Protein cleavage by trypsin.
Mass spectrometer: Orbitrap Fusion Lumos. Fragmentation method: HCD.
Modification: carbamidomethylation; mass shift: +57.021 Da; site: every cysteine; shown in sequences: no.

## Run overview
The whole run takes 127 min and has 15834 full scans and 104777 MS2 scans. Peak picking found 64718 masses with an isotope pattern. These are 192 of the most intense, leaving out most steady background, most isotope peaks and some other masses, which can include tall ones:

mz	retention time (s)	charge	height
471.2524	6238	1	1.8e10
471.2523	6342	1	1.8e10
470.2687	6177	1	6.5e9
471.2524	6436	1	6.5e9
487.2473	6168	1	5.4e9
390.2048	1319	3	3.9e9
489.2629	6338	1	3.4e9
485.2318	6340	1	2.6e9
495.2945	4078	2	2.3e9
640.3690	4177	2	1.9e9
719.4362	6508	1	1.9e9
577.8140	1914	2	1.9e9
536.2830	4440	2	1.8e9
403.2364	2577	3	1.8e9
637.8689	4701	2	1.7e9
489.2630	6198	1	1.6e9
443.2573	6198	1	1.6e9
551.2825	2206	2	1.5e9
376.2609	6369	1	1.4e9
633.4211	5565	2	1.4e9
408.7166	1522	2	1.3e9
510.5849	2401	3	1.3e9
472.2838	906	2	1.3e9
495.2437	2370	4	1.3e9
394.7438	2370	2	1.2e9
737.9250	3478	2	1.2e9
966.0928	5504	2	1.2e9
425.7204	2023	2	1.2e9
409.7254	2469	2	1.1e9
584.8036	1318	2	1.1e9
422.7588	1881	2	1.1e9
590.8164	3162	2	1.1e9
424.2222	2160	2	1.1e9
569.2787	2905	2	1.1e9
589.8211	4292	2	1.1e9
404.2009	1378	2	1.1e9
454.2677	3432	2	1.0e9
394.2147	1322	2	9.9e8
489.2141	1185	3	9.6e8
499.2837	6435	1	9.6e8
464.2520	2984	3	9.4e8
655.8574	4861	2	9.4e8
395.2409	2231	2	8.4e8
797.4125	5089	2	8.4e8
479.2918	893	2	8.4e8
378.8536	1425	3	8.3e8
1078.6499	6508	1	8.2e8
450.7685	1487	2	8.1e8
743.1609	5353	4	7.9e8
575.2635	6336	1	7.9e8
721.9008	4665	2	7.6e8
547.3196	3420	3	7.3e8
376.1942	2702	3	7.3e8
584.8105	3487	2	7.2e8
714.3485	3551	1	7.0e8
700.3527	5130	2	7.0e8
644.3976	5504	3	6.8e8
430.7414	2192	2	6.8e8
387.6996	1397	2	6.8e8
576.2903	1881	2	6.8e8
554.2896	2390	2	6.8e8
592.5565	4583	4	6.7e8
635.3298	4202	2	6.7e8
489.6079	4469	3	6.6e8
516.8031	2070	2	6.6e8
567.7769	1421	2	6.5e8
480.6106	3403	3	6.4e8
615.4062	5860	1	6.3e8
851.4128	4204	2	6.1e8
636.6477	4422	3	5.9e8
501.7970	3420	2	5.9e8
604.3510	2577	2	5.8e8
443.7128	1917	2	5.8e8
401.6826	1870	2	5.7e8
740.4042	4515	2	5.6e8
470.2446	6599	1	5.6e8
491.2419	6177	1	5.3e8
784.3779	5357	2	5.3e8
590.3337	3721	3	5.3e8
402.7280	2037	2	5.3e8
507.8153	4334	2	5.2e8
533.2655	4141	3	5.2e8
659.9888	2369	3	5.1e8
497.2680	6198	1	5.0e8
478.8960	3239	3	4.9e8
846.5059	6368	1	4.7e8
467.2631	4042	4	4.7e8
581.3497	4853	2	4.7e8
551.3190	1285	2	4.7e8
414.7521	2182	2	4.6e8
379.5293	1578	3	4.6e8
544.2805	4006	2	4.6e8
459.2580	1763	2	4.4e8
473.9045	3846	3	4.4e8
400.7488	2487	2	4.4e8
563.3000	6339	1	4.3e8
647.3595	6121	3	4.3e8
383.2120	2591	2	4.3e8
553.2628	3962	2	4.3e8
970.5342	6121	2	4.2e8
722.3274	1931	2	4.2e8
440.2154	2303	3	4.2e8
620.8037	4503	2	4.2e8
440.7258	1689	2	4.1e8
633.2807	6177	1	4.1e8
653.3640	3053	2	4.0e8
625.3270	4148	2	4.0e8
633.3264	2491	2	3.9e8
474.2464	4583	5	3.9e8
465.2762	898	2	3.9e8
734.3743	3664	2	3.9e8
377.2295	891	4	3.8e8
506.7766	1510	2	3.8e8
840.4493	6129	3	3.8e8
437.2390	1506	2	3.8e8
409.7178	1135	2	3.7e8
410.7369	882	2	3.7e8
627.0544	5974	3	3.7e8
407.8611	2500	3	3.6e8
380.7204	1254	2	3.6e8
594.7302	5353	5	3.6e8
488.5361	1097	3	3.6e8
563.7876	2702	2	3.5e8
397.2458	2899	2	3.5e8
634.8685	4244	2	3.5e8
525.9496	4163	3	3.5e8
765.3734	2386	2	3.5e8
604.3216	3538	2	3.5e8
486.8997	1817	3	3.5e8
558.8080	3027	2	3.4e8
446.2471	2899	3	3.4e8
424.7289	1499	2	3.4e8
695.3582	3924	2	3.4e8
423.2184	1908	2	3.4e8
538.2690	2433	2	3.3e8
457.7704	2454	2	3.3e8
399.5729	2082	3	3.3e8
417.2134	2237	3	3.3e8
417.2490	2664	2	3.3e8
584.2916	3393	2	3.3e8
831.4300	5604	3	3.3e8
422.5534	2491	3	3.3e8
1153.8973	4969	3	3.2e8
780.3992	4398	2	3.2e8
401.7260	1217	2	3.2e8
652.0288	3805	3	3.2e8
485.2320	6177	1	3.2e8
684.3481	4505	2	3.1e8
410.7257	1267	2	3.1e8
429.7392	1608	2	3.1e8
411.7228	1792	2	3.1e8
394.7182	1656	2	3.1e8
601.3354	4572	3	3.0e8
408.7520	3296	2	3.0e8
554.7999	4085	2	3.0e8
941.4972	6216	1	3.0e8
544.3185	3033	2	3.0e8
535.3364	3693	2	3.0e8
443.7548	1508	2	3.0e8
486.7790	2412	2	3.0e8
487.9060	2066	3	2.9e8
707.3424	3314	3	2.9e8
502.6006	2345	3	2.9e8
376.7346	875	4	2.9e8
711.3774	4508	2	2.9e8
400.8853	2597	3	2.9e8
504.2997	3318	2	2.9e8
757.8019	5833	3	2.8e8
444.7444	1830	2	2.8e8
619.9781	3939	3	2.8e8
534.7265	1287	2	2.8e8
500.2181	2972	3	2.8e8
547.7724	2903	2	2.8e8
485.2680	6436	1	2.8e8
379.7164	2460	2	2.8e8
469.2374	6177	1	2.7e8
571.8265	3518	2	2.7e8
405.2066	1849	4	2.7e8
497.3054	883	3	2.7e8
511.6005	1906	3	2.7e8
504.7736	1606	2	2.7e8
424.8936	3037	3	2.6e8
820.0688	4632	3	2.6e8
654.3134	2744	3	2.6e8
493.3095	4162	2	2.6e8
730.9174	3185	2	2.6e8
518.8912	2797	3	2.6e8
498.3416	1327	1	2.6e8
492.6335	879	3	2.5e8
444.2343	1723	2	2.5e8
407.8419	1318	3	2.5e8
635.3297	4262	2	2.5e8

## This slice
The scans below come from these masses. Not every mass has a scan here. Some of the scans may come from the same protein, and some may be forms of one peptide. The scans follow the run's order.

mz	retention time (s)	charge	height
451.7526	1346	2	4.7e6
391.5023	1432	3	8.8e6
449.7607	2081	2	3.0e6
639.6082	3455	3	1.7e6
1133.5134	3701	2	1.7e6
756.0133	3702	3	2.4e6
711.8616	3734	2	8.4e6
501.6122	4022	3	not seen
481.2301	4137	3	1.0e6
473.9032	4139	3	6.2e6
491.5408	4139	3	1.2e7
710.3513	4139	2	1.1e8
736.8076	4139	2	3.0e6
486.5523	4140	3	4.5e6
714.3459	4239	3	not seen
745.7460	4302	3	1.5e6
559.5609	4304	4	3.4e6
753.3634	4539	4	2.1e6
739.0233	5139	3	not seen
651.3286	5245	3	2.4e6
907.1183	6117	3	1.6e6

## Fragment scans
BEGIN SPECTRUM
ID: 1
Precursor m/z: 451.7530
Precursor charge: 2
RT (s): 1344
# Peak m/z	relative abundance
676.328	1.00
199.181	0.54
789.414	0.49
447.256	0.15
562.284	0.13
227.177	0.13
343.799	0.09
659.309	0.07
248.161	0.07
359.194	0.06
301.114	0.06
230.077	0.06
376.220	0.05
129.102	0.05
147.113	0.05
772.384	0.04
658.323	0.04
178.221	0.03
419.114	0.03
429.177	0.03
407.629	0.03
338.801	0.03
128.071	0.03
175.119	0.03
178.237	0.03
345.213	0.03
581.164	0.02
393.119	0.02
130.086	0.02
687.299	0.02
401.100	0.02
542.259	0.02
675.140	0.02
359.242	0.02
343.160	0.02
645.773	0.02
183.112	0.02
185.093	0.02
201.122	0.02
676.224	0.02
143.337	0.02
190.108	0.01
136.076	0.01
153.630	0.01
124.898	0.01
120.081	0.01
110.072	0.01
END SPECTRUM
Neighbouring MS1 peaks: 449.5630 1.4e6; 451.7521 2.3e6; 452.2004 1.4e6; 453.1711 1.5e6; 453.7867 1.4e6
Assignments:
* 147.113 = y1 +K
* 248.161 = y2 +T
* 376.220 = y3 +Q
* 447.256 = y4 +A
* 562.284 = y5 +D
* 676.328 = y6 +N
* 789.414 = y7 +L
* 227.177 = b2 +IL
* 129.102 = y1-H2O
* 130.086 = y1-NH3
* 359.194 = y3-NH3
* 658.323 = y6-H2O
* 659.309 = y6-NH3
* 772.384 = y7-NH3
* 199.181 = a2
* 230.077 = internal ND
* 301.114 = internal NDA
* 343.160 = internal LND
* 429.177 = internal NDAQ
Best hit: ILNDAQTK
Estimated probability: 99%

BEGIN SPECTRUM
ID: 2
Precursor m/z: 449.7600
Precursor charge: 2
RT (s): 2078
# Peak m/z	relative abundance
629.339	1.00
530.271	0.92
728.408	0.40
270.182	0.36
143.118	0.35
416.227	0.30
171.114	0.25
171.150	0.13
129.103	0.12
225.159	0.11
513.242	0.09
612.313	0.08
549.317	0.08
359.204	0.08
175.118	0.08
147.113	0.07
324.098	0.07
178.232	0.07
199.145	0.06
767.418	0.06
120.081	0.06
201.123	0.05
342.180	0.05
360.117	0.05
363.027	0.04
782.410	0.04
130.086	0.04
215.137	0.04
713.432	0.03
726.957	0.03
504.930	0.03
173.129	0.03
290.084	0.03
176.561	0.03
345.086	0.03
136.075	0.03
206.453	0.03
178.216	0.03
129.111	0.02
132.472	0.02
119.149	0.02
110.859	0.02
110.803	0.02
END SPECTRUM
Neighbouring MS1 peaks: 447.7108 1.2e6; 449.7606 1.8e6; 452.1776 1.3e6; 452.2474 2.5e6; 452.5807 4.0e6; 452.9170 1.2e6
Assignments:
* 175.118 = y1 +R
* 359.204 = y3 +PS
* 416.227 = y4 +G
* 530.271 = y5 +N
* 629.339 = y6 +V
* 728.408 = y7 +V
* 171.114 = b2 +GL
* 270.182 = b3 +V
* 342.180 = y3-NH3
* 513.242 = y5-NH3
* 612.313 = y6-NH3
* 143.118 = a2
* 171.150 = internal VV-CO
* 199.145 = internal VV
Best hit: GLVVNGPSR
Estimated probability: 99%

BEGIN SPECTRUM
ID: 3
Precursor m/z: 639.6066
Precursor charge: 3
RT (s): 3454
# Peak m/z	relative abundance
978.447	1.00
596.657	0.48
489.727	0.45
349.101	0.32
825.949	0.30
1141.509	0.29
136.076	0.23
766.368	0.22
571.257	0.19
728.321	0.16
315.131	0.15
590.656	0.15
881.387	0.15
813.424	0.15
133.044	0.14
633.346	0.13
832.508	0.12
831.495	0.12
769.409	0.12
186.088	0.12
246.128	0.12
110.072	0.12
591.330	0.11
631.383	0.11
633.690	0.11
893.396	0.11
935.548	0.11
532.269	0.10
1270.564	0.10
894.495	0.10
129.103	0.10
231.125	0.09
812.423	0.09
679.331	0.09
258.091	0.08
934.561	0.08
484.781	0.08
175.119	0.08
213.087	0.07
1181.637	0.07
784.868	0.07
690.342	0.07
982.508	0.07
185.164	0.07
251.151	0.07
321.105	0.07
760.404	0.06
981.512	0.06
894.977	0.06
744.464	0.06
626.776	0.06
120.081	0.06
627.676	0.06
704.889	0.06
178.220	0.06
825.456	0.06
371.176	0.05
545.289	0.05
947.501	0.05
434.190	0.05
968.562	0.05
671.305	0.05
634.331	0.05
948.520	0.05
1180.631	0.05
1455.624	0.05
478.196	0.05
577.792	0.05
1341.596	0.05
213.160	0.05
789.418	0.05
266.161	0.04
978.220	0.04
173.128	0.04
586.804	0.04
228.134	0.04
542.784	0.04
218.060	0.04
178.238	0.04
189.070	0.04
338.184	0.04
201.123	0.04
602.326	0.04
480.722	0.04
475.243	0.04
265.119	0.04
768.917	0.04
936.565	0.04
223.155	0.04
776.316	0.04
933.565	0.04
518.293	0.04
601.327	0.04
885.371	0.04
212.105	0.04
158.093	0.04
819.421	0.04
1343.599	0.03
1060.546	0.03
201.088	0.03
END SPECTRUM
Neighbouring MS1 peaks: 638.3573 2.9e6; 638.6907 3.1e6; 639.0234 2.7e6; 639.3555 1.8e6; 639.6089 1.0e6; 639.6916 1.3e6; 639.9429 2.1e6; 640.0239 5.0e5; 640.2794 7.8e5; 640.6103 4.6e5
Assignments:
* 175.119 = y1 +R
* 338.184 = y2 +Y
* 475.243 = y3 +H
* 532.269 = y4 +G
* 679.331 = y5 +F
* 766.368 = y6 +S
* 881.387 = y7 +D
* 978.447 = y8 +P
* 489.727 = y8²⁺
* 1141.509 = y9 +Y
* 571.257 = y9²⁺
* 1270.564 = y10 +E
* 1341.596 = y11 +A
* 671.305 = y11²⁺
* 1455.624 = y12 +N
* 728.321 = y12²⁺
* 784.868 = y13²⁺ +I
* 893.396 = y15²⁺ +GC
* 189.070 = b2 +MG
* 349.101 = b3 +C
* 776.316 = b7
* 158.093 = y1-NH3
* 480.722 = y8-H2O²⁺
* 626.776 = y10-H2O²⁺
* 321.105 = a3
* 186.088 = internal NA
* 201.088 = internal AE
* 213.087 = internal PD
* 218.060 = internal GC
* 228.134 = internal IN
* 315.131 = internal NAE
* 478.196 = internal NAEY
* 110.072 = Imm-H
* 120.081 = Imm-F
* 133.044 = Imm-C(cam)
* 136.076 = Imm-Y
Best hit: MGCINAEYPDSFGHYR
Estimated probability: 99%

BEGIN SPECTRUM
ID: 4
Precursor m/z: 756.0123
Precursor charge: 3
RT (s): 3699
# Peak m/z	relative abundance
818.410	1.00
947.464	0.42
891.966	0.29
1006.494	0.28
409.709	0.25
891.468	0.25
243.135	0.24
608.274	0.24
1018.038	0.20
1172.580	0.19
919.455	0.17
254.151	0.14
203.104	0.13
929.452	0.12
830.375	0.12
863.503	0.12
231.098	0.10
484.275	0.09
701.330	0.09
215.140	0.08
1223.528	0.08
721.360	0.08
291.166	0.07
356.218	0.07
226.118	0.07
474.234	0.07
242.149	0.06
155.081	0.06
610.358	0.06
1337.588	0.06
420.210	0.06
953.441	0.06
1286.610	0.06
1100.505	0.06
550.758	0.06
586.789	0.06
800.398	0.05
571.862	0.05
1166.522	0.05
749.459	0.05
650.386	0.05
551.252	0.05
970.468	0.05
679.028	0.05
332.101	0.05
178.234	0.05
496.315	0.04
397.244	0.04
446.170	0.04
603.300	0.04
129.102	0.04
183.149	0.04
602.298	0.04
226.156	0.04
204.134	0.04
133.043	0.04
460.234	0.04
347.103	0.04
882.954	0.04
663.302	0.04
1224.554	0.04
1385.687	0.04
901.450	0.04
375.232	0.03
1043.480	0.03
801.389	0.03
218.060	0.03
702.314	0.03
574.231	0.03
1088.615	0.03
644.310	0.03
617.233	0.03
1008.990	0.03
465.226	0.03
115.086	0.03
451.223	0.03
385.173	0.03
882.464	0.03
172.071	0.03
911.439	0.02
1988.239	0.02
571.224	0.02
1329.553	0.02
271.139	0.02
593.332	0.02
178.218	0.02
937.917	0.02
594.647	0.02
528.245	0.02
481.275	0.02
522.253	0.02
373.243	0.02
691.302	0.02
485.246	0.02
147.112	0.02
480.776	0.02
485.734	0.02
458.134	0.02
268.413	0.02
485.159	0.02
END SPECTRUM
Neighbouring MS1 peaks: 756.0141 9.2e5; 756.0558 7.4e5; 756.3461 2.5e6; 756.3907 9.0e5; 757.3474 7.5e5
Assignments:
* 147.112 = y1 +K
* 204.134 = y2 +G
* 291.166 = y3 +S
* 420.210 = y4 +E
* 551.252 = y5 +M
* 608.274 = y6 +G
* 721.360 = y7 +L
* 818.410 = y8 +P
* 409.709 = y8²⁺
* 919.455 = y9 +T
* 460.234 = y9²⁺
* 1006.494 = y10 +S
* 1166.522 = y11 +C
* 1223.528 = y12 +G
* 1337.588 = y13 +N
* 243.135 = b2 +LE
* 356.218 = b3 +L
* 484.275 = b4 +Q
* 701.330 = b6 +GC
* 830.375 = b7 +E
* 929.452 = b8 +V
* 1043.480 = b9 +N
* 1100.505 = b10 +G
* 129.102 = y1-H2O
* 800.398 = y8-H2O
* 801.389 = y8-NH3
* 901.450 = y9-H2O
* 451.223 = y9-H2O²⁺
* 911.439 = b8-H2O
* 1329.553 = b12-H2O
* 215.140 = a2
* 172.071 = internal NG
* 218.060 = internal GC
* 242.149 = internal LQ
* 271.139 = internal VNG
* 332.101 = internal NGC
* 347.103 = internal GCE
* 446.170 = internal GCEV
* 133.043 = Imm-C(cam)
Best hit: LELQGCEVNGCSTPLGMESGK
Estimated probability: 99%
Likely interfering peptide: TEPGVPVSLVNPQPSSGHFSTK, 3+, precursor 755.72. Ions: b2 231.098, b4 385.173, y9 947.464, y11 1172.580, y12 1286.610, y13 1385.687

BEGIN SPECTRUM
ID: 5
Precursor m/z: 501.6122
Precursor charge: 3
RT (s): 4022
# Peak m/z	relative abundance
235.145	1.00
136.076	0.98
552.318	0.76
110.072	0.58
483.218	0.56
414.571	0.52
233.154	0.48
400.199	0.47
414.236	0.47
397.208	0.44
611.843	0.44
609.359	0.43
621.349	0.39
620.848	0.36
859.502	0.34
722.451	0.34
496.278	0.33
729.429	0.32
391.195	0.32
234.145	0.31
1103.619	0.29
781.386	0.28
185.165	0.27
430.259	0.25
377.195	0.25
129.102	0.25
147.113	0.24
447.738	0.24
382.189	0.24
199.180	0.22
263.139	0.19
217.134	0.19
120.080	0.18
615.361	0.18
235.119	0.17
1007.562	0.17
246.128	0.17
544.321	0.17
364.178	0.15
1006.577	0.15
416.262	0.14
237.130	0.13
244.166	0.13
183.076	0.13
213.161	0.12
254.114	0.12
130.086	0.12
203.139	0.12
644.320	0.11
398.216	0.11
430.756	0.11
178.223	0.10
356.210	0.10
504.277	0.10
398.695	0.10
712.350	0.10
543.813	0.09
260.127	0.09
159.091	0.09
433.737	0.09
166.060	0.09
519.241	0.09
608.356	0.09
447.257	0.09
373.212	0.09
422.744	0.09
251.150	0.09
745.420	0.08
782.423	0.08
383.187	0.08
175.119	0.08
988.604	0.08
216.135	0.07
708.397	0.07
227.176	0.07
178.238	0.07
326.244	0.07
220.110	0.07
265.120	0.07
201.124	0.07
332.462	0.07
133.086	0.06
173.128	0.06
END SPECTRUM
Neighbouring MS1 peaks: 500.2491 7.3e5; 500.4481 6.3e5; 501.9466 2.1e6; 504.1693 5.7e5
Assignments:
* 147.113 = y1 +K
* 234.145 = y2 +S
* 397.208 = y3 +Y
* 496.278 = y4 +V
* 609.359 = y5 +L
* 722.451 = y6 +L
* 859.502 = y7 +H
* 430.259 = y7²⁺
* 1006.577 = y8 +F
* 1103.619 = y9 +P
* 552.318 = y9²⁺
* 620.848 = y10²⁺ +H
* 414.236 = y10³⁺
* 447.257 = y11³⁺ +V
* 263.139 = b2 +YV
* 400.199 = b3 +H
* 644.320 = b5 +PF
* 781.386 = b6 +H
* 391.195 = b6²⁺
* 447.738 = b7²⁺ +L
* 1007.562 = b8 +L
* 504.277 = b8²⁺
* 129.102 = y1-H2O
* 130.086 = y1-NH3
* 216.135 = y2-H2O
* 543.813 = y9-NH3²⁺
* 611.843 = y10-H2O²⁺
* 382.189 = b3-H2O
* 235.145 = a2
* 185.165 = internal LV-CO
* 199.180 = internal LL-CO
* 213.161 = internal LV
* 227.176 = internal LL
* 235.119 = internal HP
* 251.150 = internal HL
* 326.244 = internal LLV
* 398.216 = internal FHL
* 608.356 = internal PFHLL
* 110.072 = Imm-H
* 120.080 = Imm-F
* 136.076 = Imm-Y
* 414.571 = y10³⁺+i
* 621.349 = y10²⁺+i
Best hit: YVHPFHLLVYSK
Estimated probability: 99%

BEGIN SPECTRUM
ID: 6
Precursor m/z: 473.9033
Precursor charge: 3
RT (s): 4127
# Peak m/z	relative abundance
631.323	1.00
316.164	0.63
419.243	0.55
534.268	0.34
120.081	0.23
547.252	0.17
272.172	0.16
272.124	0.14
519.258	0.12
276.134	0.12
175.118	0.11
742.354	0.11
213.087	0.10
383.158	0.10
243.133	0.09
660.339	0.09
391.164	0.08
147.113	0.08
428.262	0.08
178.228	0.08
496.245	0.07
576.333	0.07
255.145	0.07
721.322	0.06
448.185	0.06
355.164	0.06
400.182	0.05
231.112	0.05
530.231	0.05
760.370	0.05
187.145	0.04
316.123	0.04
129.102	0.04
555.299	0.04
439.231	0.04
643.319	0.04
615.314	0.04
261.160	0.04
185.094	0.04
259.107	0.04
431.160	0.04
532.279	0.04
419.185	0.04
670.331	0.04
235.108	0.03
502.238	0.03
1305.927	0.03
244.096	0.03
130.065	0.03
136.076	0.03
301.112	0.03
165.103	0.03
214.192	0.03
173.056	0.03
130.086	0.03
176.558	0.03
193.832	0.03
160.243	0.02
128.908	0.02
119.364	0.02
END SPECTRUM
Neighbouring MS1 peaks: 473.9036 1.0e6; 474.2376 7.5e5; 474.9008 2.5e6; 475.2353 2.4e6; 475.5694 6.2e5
Assignments:
* 175.118 = y1 +R
* 272.172 = y2 +P
* 419.243 = y3 +F
* 534.268 = y4 +D
* 631.323 = y5 +P
* 316.164 = y5²⁺
* 760.370 = y6 +E
* 276.134 = b2 +FQ
* 391.164 = b3 +D
* 448.185 = b4 +G
* 547.252 = b5 +V
* 660.339 = b6 +L
* 255.145 = y2-NH3
* 742.354 = y6-H2O
* 259.107 = b2-NH3
* 431.160 = b4-NH3
* 530.231 = b5-NH3
* 643.319 = b6-NH3
* 519.258 = a5
* 173.056 = internal DG
* 185.094 = internal PD-CO
* 213.087 = internal PD
* 243.133 = internal LE
* 244.096 = internal QD
* 272.124 = internal DGV
* 400.182 = internal QDGV
* 120.081 = Imm-F
Best hit: FQDGVLEPDFPR
Estimated probability: 99%

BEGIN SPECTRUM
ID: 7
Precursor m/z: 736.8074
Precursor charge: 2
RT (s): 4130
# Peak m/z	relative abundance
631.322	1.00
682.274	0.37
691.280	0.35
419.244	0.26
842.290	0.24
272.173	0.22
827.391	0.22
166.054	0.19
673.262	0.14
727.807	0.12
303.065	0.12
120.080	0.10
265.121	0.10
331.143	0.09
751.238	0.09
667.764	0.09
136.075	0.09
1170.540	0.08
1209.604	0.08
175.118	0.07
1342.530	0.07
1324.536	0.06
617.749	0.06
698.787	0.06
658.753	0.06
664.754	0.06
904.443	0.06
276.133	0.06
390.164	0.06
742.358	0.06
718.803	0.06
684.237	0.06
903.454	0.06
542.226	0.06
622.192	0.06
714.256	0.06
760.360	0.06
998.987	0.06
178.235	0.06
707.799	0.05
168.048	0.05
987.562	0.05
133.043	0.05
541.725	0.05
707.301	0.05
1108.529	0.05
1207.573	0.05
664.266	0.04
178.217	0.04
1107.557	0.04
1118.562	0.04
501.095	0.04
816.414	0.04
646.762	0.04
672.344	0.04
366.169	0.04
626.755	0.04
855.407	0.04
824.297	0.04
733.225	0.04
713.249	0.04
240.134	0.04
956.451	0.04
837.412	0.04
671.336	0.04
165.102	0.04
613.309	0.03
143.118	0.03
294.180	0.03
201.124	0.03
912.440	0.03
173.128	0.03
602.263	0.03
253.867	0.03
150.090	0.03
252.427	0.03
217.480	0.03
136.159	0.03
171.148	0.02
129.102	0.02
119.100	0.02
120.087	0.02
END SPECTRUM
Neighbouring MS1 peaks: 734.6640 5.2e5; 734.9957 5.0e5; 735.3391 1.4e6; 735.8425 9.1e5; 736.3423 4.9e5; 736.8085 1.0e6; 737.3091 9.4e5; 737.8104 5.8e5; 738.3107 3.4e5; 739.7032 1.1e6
Relative to scan 6, this peptide measures about 52.91 Da heavier. The peaks in common include scan 6's b2, y1, y2, y3, y5 and y6. Moved by the same mass: that scan's b4 to 501.095, b6 to 713.249.
Assignments:
* 175.118 = y1 +R
* 272.173 = y2 +P
* 419.244 = y3 +F
* 631.322 = y5 +PD
* 760.360 = y6 +E
* 276.133 = b2 +FQ
* 501.095 = b4 +D[+52.9115]G
* 713.249 = b6 +VL
* 842.290 = b7 +E
* 613.309 = y5-H2O
* 742.358 = y6-H2O
* 727.807 = p-H2O²⁺
* 120.080 = Imm-F
Best hit: FQDGVLEPDFPR with an iron(III) ion in place of three protons (+52.911 Da); the site is not settled
Estimated probability: 90%

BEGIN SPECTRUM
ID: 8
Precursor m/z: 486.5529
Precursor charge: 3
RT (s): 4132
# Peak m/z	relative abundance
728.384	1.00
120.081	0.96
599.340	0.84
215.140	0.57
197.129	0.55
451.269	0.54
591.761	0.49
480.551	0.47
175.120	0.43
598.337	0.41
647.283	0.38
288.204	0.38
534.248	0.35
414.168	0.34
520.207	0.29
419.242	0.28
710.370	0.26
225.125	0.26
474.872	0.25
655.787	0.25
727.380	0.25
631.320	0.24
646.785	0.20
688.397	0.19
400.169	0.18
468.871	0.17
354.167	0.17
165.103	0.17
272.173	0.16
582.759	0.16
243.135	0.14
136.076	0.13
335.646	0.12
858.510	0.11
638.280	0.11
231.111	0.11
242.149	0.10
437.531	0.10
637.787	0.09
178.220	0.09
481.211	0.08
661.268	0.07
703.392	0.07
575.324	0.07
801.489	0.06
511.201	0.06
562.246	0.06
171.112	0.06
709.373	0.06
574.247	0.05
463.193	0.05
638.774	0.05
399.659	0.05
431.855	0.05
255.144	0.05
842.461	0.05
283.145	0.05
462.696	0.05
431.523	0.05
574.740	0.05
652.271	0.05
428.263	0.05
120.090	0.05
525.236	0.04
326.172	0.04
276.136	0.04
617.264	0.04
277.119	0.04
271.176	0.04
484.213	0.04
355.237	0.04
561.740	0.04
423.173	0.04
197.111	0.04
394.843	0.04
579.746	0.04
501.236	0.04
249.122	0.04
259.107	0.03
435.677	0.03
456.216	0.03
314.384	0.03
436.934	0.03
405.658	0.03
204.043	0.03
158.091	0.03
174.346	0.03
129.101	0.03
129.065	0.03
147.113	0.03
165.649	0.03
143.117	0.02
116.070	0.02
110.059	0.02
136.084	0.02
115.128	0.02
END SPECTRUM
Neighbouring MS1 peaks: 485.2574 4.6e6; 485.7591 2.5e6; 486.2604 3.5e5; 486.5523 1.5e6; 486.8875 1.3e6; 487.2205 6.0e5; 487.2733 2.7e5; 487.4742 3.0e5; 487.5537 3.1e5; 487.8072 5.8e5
Compared with scan 6, this peptide measures about 37.95 Da heavier. Shared peaks include scan 6's b2, y1, y2, y3 and y5.
Assignments:
* 175.120 = y1 +R
* 272.173 = y2 +P
* 419.242 = y3 +F
* 631.320 = y5 +PD
* 399.659 = y6²⁺ +E[+37.9469]
* 534.248 = y9²⁺ +GVL
* 591.761 = y10²⁺ +D
* 394.843 = y10³⁺
* 655.787 = y11²⁺ +Q
* 437.531 = y11³⁺
* 276.136 = b2 +FQ
* 158.091 = y1-NH3
* 255.144 = y2-NH3
* 525.236 = y9-H2O²⁺
* 582.759 = y10-H2O²⁺
* 646.785 = y11-H2O²⁺
* 647.283 = y11-NH3²⁺
* 259.107 = b2-NH3
* 480.551 = p-H2O³⁺
* 120.081 = Imm-F
Best hit: FQDGVLEPDFPR with a calcium ion in place of two protons (+37.947 Da) (unlocalised)
Estimated probability: 90%

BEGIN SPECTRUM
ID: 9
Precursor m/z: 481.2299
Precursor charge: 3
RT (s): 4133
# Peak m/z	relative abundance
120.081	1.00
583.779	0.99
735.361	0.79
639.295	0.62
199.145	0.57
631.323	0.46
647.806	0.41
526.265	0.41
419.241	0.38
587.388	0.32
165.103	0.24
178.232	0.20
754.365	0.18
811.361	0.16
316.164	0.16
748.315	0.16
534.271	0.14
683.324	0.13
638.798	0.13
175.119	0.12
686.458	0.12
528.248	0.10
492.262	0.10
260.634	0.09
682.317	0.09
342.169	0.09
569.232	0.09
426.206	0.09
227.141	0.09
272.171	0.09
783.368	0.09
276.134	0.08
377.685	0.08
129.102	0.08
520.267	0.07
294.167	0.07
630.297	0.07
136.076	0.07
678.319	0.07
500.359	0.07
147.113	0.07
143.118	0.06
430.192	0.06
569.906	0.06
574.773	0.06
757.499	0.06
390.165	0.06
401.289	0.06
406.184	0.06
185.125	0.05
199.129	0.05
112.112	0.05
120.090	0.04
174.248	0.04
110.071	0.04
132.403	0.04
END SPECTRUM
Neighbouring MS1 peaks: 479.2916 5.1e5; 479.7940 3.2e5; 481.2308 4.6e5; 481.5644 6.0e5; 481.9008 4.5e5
Relative to scan 6, the neutral mass is about 21.98 Da heavier. The peaks in common include scan 6's b2, y1, y2, y3, y4, y5 and y5²⁺. Shifted by that mass: scan 6's b5 to 569.232, b6 to 682.317.
Assignments:
* 175.119 = y1 +R
* 272.171 = y2 +P
* 419.241 = y3 +F
* 534.271 = y4 +D
* 631.323 = y5 +P
* 316.164 = y5²⁺
* 583.779 = y10²⁺
* 647.806 = y11²⁺ +Q
* 276.134 = b2 +FQ
* 569.232 = b5 +D[+21.9819]GV
* 682.317 = b6 +L
* 811.361 = b7 +E
* 574.773 = y10-H2O²⁺
* 638.798 = y11-H2O²⁺
* 639.295 = y11-NH3²⁺
* 783.368 = a7
* 120.081 = Imm-F
Best hit: FQDGVLEPDFPR with a sodium ion in place of a proton (+21.982 Da); the site is not settled
Estimated probability: 90%

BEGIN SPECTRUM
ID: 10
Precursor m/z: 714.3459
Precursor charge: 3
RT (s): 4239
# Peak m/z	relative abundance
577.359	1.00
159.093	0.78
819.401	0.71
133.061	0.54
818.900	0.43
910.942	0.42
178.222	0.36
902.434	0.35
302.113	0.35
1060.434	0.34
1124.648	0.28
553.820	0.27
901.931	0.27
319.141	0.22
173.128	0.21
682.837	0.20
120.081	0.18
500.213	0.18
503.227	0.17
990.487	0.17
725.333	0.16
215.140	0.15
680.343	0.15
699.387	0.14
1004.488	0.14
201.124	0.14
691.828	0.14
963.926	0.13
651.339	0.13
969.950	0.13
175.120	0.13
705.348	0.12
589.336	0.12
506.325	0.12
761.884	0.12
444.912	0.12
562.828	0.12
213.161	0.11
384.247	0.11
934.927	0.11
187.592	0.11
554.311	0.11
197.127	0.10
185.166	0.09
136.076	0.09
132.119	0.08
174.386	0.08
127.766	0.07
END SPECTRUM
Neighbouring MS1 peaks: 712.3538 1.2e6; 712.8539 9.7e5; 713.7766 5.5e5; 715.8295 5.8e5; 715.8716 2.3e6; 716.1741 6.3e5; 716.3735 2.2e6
Assignments:
* 133.061 = y1 +N
* 319.141 = y2 +W
* 503.227 = y4 +PS
* 506.325 = b4
* 577.359 = b5 +A
* 651.339 = b11²⁺
* 818.900 = b14²⁺ +GYD
* 910.942 = b16²⁺ +PS
* 302.113 = y2-NH3
* 120.081 = b2-NH3²⁺
* 901.931 = b16-H2O²⁺
* 902.434 = b16-NH3²⁺
* 136.076 = Imm-Y
* 159.093 = Imm-W
* 819.401 = b14²⁺+i
Best hit: RVHLAPPQTWDGYDPSWN selected as M+2
Estimated probability: 90%

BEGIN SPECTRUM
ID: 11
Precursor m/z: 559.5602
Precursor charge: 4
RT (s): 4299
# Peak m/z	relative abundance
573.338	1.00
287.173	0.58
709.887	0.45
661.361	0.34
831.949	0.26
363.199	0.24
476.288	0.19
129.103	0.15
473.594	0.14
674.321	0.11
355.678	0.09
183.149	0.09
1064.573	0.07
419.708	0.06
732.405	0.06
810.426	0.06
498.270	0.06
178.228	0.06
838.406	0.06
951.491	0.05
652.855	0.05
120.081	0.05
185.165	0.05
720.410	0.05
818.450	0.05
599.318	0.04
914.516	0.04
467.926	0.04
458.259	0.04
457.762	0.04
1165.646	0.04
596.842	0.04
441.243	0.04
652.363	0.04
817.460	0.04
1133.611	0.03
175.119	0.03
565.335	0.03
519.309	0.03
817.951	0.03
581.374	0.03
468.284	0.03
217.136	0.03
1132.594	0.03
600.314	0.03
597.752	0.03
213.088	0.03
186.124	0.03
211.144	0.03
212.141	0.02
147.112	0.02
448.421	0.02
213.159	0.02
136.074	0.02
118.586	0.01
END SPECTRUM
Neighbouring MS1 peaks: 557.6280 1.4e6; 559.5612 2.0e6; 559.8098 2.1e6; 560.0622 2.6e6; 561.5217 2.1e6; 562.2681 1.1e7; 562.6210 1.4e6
Assignments:
* 175.119 = y1 +R
* 363.199 = y3 +ST
* 476.288 = y4 +L
* 573.338 = y5 +P
* 720.410 = y6 +F
* 817.460 = y7 +P
* 914.516 = y8 +P
* 457.762 = y8²⁺
* 287.173 = b3 +TGK
* 498.270 = b5 +PN
* 355.678 = b7²⁺ +PD
* 838.406 = b8 +Q
* 419.708 = b8²⁺
* 951.491 = b9 +L
* 1064.573 = b10 +L
* 596.842 = b11²⁺ +K
* 661.361 = b12²⁺ +E
* 441.243 = b12³⁺
* 709.887 = b13²⁺ +P
* 473.594 = b13³⁺
* 831.949 = b15²⁺ +PF
* 652.363 = b12-H2O²⁺
* 652.855 = b12-NH3²⁺
* 183.149 = internal PL-CO
* 186.124 = internal GK
* 211.144 = internal PL
* 213.088 = internal PD
* 468.284 = internal LKEP
* 120.081 = Imm-F
* 458.259 = y8²⁺+i
Best hit: TGKPNPDQLLKEPPFPLSTR
Estimated probability: 99%

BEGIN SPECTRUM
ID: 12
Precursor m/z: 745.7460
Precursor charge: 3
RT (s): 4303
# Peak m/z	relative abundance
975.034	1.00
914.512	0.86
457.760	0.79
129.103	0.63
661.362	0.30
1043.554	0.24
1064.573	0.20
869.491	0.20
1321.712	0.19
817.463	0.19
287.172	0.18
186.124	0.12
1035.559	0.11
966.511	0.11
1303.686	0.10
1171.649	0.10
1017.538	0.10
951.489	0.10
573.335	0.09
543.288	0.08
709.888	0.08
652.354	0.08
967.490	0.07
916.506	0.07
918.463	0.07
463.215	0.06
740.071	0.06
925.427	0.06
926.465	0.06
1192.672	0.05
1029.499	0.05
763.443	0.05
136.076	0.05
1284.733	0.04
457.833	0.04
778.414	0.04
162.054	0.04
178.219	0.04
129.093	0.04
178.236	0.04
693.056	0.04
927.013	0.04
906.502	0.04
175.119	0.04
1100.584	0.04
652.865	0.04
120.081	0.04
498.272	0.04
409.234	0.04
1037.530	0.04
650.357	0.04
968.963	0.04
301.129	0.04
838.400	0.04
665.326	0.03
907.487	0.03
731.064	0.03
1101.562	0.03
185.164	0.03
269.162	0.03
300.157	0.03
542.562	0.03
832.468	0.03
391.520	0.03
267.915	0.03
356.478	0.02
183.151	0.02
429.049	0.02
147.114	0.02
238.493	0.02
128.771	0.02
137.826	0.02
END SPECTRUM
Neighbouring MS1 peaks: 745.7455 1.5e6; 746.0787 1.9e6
The same neutral mass as scan 11, in a different charge state and at about the same time. The peaks in common include that scan's b10, b12²⁺, b13²⁺, y1, y5, y7, y8 and y8²⁺.
Assignments:
* 175.119 = y1 +R
* 573.335 = y5
* 817.463 = y7 +PF
* 409.234 = y7²⁺
* 914.512 = y8 +P
* 457.760 = y8²⁺
* 1043.554 = y9 +E
* 1171.649 = y10 +K
* 1284.733 = y11 +L
* 763.443 = y13²⁺ +QL
* 869.491 = y15²⁺ +PD
* 975.034 = y17²⁺ +PN
* 650.357 = y17³⁺
* 693.056 = y18³⁺ +K
* 287.172 = b3 +TGK
* 498.272 = b5 +PN
* 838.400 = b8 +PDQ
* 951.489 = b9 +L
* 1064.573 = b10 +L
* 1192.672 = b11 +K
* 1321.712 = b12 +E
* 661.362 = b12²⁺
* 709.888 = b13²⁺ +P
* 966.511 = y17-NH3²⁺
* 269.162 = b3-H2O
* 652.354 = b12-H2O²⁺
* 740.071 = p-NH3³⁺
* 186.124 = internal GK
* 665.326 = internal PNPDQL
* 120.081 = Imm-F
Best hit: TGKPNPDQLLKEPPFPLSTR
Estimated probability: 99%

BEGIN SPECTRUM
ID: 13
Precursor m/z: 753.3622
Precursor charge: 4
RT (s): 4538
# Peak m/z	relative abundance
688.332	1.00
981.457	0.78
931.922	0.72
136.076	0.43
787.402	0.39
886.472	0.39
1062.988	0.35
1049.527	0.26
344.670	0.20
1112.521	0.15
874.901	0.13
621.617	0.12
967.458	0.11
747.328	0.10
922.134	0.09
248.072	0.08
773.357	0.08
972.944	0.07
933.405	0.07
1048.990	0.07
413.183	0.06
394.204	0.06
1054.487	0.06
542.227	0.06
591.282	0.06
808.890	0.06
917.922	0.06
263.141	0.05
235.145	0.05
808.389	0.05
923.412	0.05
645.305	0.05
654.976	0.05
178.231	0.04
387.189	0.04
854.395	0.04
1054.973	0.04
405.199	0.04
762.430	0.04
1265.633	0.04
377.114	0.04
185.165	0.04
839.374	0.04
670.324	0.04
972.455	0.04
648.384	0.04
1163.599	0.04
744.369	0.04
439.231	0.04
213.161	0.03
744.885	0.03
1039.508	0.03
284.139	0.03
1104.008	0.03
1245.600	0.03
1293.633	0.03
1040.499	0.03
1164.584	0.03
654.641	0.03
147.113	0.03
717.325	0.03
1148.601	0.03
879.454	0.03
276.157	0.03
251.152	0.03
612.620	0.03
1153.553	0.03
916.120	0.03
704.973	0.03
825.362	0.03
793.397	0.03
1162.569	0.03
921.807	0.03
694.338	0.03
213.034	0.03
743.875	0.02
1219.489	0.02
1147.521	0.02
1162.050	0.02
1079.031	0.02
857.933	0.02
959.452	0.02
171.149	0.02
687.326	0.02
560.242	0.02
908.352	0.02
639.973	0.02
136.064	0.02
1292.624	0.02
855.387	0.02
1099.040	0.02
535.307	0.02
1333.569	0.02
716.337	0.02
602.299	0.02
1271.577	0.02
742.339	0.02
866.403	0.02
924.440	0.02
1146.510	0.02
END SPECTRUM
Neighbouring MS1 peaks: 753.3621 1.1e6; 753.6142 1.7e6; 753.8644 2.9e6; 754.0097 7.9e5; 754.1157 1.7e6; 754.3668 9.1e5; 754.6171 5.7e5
Assignments:
* 147.113 = y1 +K
* 276.157 = y2 +E
* 405.199 = y3 +E
* 591.282 = y4 +W
* 688.332 = y5 +P
* 344.670 = y5²⁺
* 787.402 = y6 +V
* 394.204 = y6²⁺
* 886.472 = y7 +V
* 1049.527 = y8 +Y
* 1148.601 = y9 +V
* 1079.031 = y18²⁺
* 248.072 = b2 +SC
* 377.114 = b3 +E
* 717.325 = b6 +INI
* 854.395 = b7 +H
* 1265.633 = b11
* 839.374 = b14²⁺ +HCD
* 874.901 = b15²⁺ +A
* 931.922 = b16²⁺ +N
* 621.617 = b16³⁺
* 981.457 = b17²⁺ +V
* 654.641 = b17³⁺
* 1062.988 = b18²⁺ +Y
* 1112.521 = b19²⁺ +V
* 1162.050 = b20²⁺ +V
* 387.189 = y3-H2O
* 670.324 = y5-H2O
* 773.357 = b13-NH3²⁺
* 923.412 = b16-NH3²⁺
* 972.455 = b17-H2O²⁺
* 972.944 = b17-NH3²⁺
* 1104.008 = b19-NH3²⁺
* 1153.553 = b20-NH3²⁺
* 235.145 = internal VY-CO
* 251.152 = internal IH
* 263.141 = internal VY
* 284.139 = internal PW
* 413.183 = internal PWE
* 542.227 = internal PWEE
* 136.076 = Imm-Y
* 654.976 = b17³⁺+i
Best hit: SCEINIHGQILHCDANVYVVPWEEK
Estimated probability: 99%

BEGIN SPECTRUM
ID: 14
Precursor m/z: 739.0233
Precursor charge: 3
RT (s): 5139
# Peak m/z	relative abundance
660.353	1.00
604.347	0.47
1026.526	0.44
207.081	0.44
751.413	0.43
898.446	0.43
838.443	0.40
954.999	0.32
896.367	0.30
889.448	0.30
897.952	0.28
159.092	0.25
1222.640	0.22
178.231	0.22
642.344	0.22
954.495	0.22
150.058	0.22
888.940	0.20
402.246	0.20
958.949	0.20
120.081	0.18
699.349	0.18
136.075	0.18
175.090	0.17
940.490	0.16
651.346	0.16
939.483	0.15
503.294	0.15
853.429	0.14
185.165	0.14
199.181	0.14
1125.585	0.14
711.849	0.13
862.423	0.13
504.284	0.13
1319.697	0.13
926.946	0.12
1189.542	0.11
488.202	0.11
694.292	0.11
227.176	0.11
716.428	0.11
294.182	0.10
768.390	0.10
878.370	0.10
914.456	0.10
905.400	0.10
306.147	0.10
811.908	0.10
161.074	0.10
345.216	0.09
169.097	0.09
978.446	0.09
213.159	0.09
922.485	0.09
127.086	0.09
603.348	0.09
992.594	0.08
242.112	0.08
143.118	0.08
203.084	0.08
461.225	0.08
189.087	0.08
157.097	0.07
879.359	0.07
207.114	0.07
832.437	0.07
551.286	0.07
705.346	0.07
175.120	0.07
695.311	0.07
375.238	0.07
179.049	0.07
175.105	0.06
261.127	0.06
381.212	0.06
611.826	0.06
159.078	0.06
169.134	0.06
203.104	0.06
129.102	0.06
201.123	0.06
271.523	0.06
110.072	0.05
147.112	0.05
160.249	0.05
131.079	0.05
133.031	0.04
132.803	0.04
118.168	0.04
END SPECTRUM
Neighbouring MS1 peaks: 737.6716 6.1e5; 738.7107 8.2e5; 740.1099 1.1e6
Assignments:
* 175.120 = y1 +R
* 402.246 = y4 +GGL
* 503.294 = y5 +T
* 604.347 = y6 +T
* 751.413 = y7 +F
* 838.443 = y8 +S
* 939.483 = y9 +T
* 1026.526 = y10 +S
* 1125.585 = y11 +V
* 1222.640 = y12 +P
* 611.826 = y12²⁺
* 1319.697 = y13 +P
* 660.353 = y13²⁺
* 203.084 = b2 +AM
* 896.367 = b8
* 1189.542 = b11 +PPV
* 651.346 = y13-H2O²⁺
* 175.090 = a2
* 294.182 = internal PPV
* 381.212 = internal PPVS
* 120.081 = Imm-F
* 159.092 = Imm-W
* 940.490 = y9+i
Best hit: AMWGDSFTPPVSTSFTTGGLR
Estimated probability: 99%

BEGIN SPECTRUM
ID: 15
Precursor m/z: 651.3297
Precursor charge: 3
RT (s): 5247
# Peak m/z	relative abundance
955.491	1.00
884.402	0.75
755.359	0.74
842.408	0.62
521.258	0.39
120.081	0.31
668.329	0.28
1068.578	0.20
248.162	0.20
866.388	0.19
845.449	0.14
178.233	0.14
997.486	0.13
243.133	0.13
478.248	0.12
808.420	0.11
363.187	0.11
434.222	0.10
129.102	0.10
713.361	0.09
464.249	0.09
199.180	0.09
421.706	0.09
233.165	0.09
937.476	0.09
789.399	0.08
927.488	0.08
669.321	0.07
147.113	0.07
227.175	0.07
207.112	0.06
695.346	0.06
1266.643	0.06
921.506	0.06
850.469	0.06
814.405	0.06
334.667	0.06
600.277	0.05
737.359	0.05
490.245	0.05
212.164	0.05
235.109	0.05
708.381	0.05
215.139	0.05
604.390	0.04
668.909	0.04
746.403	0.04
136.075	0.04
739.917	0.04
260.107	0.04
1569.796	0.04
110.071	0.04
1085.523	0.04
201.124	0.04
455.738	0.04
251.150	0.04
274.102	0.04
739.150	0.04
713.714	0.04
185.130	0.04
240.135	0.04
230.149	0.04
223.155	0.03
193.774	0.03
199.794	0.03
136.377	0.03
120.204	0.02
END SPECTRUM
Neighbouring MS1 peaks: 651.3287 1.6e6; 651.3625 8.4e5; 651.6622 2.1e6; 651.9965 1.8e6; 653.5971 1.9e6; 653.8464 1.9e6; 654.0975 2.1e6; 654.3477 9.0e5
Assignments:
* 147.113 = y1 +K
* 248.162 = y2 +T
* 363.187 = y3 +D
* 434.222 = y4 +A
* 521.258 = y5 +S
* 668.329 = y6 +F
* 334.667 = y6²⁺
* 755.359 = y7 +S
* 884.402 = y8 +E
* 997.486 = y9 +L
* 600.277 = b5
* 713.361 = b6 +L
* 842.408 = b7 +E
* 421.706 = b7²⁺
* 955.491 = b8 +L
* 478.248 = b8²⁺
* 1068.578 = b9 +L
* 129.102 = y1-H2O
* 230.149 = y2-H2O
* 866.388 = y8-H2O
* 490.245 = y9-H2O²⁺
* 695.346 = b6-H2O
* 937.476 = b8-H2O
* 1266.643 = b11-H2O
* 233.165 = a2
* 199.180 = internal LL-CO
* 201.124 = internal SL
* 207.112 = internal SF-CO
* 215.139 = internal LE-CO
* 227.175 = internal LL
* 235.109 = internal SF
* 243.133 = internal LE
* 274.102 = internal SAD
* 110.071 = Imm-H
* 120.081 = Imm-F
Best hit: FLDHSLELLESFSADTK
Estimated probability: 99%

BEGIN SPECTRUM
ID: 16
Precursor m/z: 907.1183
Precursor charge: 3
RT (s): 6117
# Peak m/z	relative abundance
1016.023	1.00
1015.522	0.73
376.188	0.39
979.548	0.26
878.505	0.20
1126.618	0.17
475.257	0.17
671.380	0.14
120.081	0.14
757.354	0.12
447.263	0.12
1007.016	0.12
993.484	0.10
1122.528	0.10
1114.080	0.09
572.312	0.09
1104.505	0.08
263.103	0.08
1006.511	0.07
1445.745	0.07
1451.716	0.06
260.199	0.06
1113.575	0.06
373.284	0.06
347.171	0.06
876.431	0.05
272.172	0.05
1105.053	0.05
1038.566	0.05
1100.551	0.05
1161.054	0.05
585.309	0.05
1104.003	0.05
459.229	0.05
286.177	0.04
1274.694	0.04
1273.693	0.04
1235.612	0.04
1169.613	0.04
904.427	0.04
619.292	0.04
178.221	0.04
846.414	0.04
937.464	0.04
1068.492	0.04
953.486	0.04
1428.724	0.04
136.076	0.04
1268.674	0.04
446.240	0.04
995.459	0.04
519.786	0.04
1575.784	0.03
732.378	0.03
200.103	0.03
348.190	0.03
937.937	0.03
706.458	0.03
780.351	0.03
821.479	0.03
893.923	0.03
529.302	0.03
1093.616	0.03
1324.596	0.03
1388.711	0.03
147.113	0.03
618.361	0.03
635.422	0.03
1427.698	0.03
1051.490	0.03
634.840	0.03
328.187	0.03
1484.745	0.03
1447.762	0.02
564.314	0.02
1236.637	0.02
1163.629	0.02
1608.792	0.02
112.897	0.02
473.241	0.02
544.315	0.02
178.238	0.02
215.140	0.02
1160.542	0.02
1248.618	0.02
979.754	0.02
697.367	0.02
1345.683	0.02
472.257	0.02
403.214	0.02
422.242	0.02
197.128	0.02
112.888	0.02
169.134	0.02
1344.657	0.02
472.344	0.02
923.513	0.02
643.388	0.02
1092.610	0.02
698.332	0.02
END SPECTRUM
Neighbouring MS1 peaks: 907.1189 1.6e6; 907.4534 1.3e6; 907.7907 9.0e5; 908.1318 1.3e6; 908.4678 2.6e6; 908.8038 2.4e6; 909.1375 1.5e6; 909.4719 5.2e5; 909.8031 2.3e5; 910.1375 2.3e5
Assignments:
* 272.172 = y2 +PR
* 403.214 = y3 +M
* 619.292 = y5 +DT
* 732.378 = y6 +L
* 846.414 = y7 +N
* 993.484 = y8 +F
* 1122.528 = y9 +E
* 1235.612 = y10 +L
* 1451.716 = y12 +SE
* 472.257 = b4
* 697.367 = b6 +PQ
* 1038.566 = b9 +ILD
* 519.786 = b9²⁺
* 1169.613 = b10 +M
* 585.309 = b10²⁺
* 1268.674 = b11 +V
* 634.840 = b11²⁺
* 1484.745 = b13 +SE
* 937.464 = b16²⁺ +LEF
* 1104.505 = y9-H2O
* 120.081 = Imm-F
Best hit: SDRIPQILDMVSELEFNLDTMPR
Estimated probability: 90%

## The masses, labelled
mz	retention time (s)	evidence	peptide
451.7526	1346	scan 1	ILNDAQTK
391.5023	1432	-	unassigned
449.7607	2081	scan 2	GLVVNGPSR
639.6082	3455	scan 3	MGCINAEYPDSFGHYR
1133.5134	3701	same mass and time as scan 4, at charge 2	LELQGCEVNGCSTPLGMESGK
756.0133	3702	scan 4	LELQGCEVNGCSTPLGMESGK
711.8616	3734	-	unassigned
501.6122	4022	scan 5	YVHPFHLLVYSK
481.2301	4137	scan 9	FQDGVLEPDFPR with a sodium ion in place of a proton (+21.982 Da) (unlocalised)
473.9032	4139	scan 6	FQDGVLEPDFPR
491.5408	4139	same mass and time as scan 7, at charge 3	FQDGVLEPDFPR, carrying an iron(III) ion in place of three protons (+52.911 Da) at an undetermined site
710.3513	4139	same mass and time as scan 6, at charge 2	FQDGVLEPDFPR
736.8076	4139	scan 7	FQDGVLEPDFPR plus an iron(III) ion in place of three protons (+52.911 Da), site not determined
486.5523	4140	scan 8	FQDGVLEPDFPR + a calcium ion in place of two protons (+37.947 Da) (site open)
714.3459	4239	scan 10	RVHLAPPQTWDGYDPSWN selected as M+2
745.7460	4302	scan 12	TGKPNPDQLLKEPPFPLSTR
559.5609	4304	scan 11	TGKPNPDQLLKEPPFPLSTR
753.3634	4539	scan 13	SCEINIHGQILHCDANVYVVPWEEK
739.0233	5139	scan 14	AMWGDSFTPPVSTSFTTGGLR
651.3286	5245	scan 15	FLDHSLELLESFSADTK
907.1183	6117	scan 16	SDRIPQILDMVSELEFNLDTMPR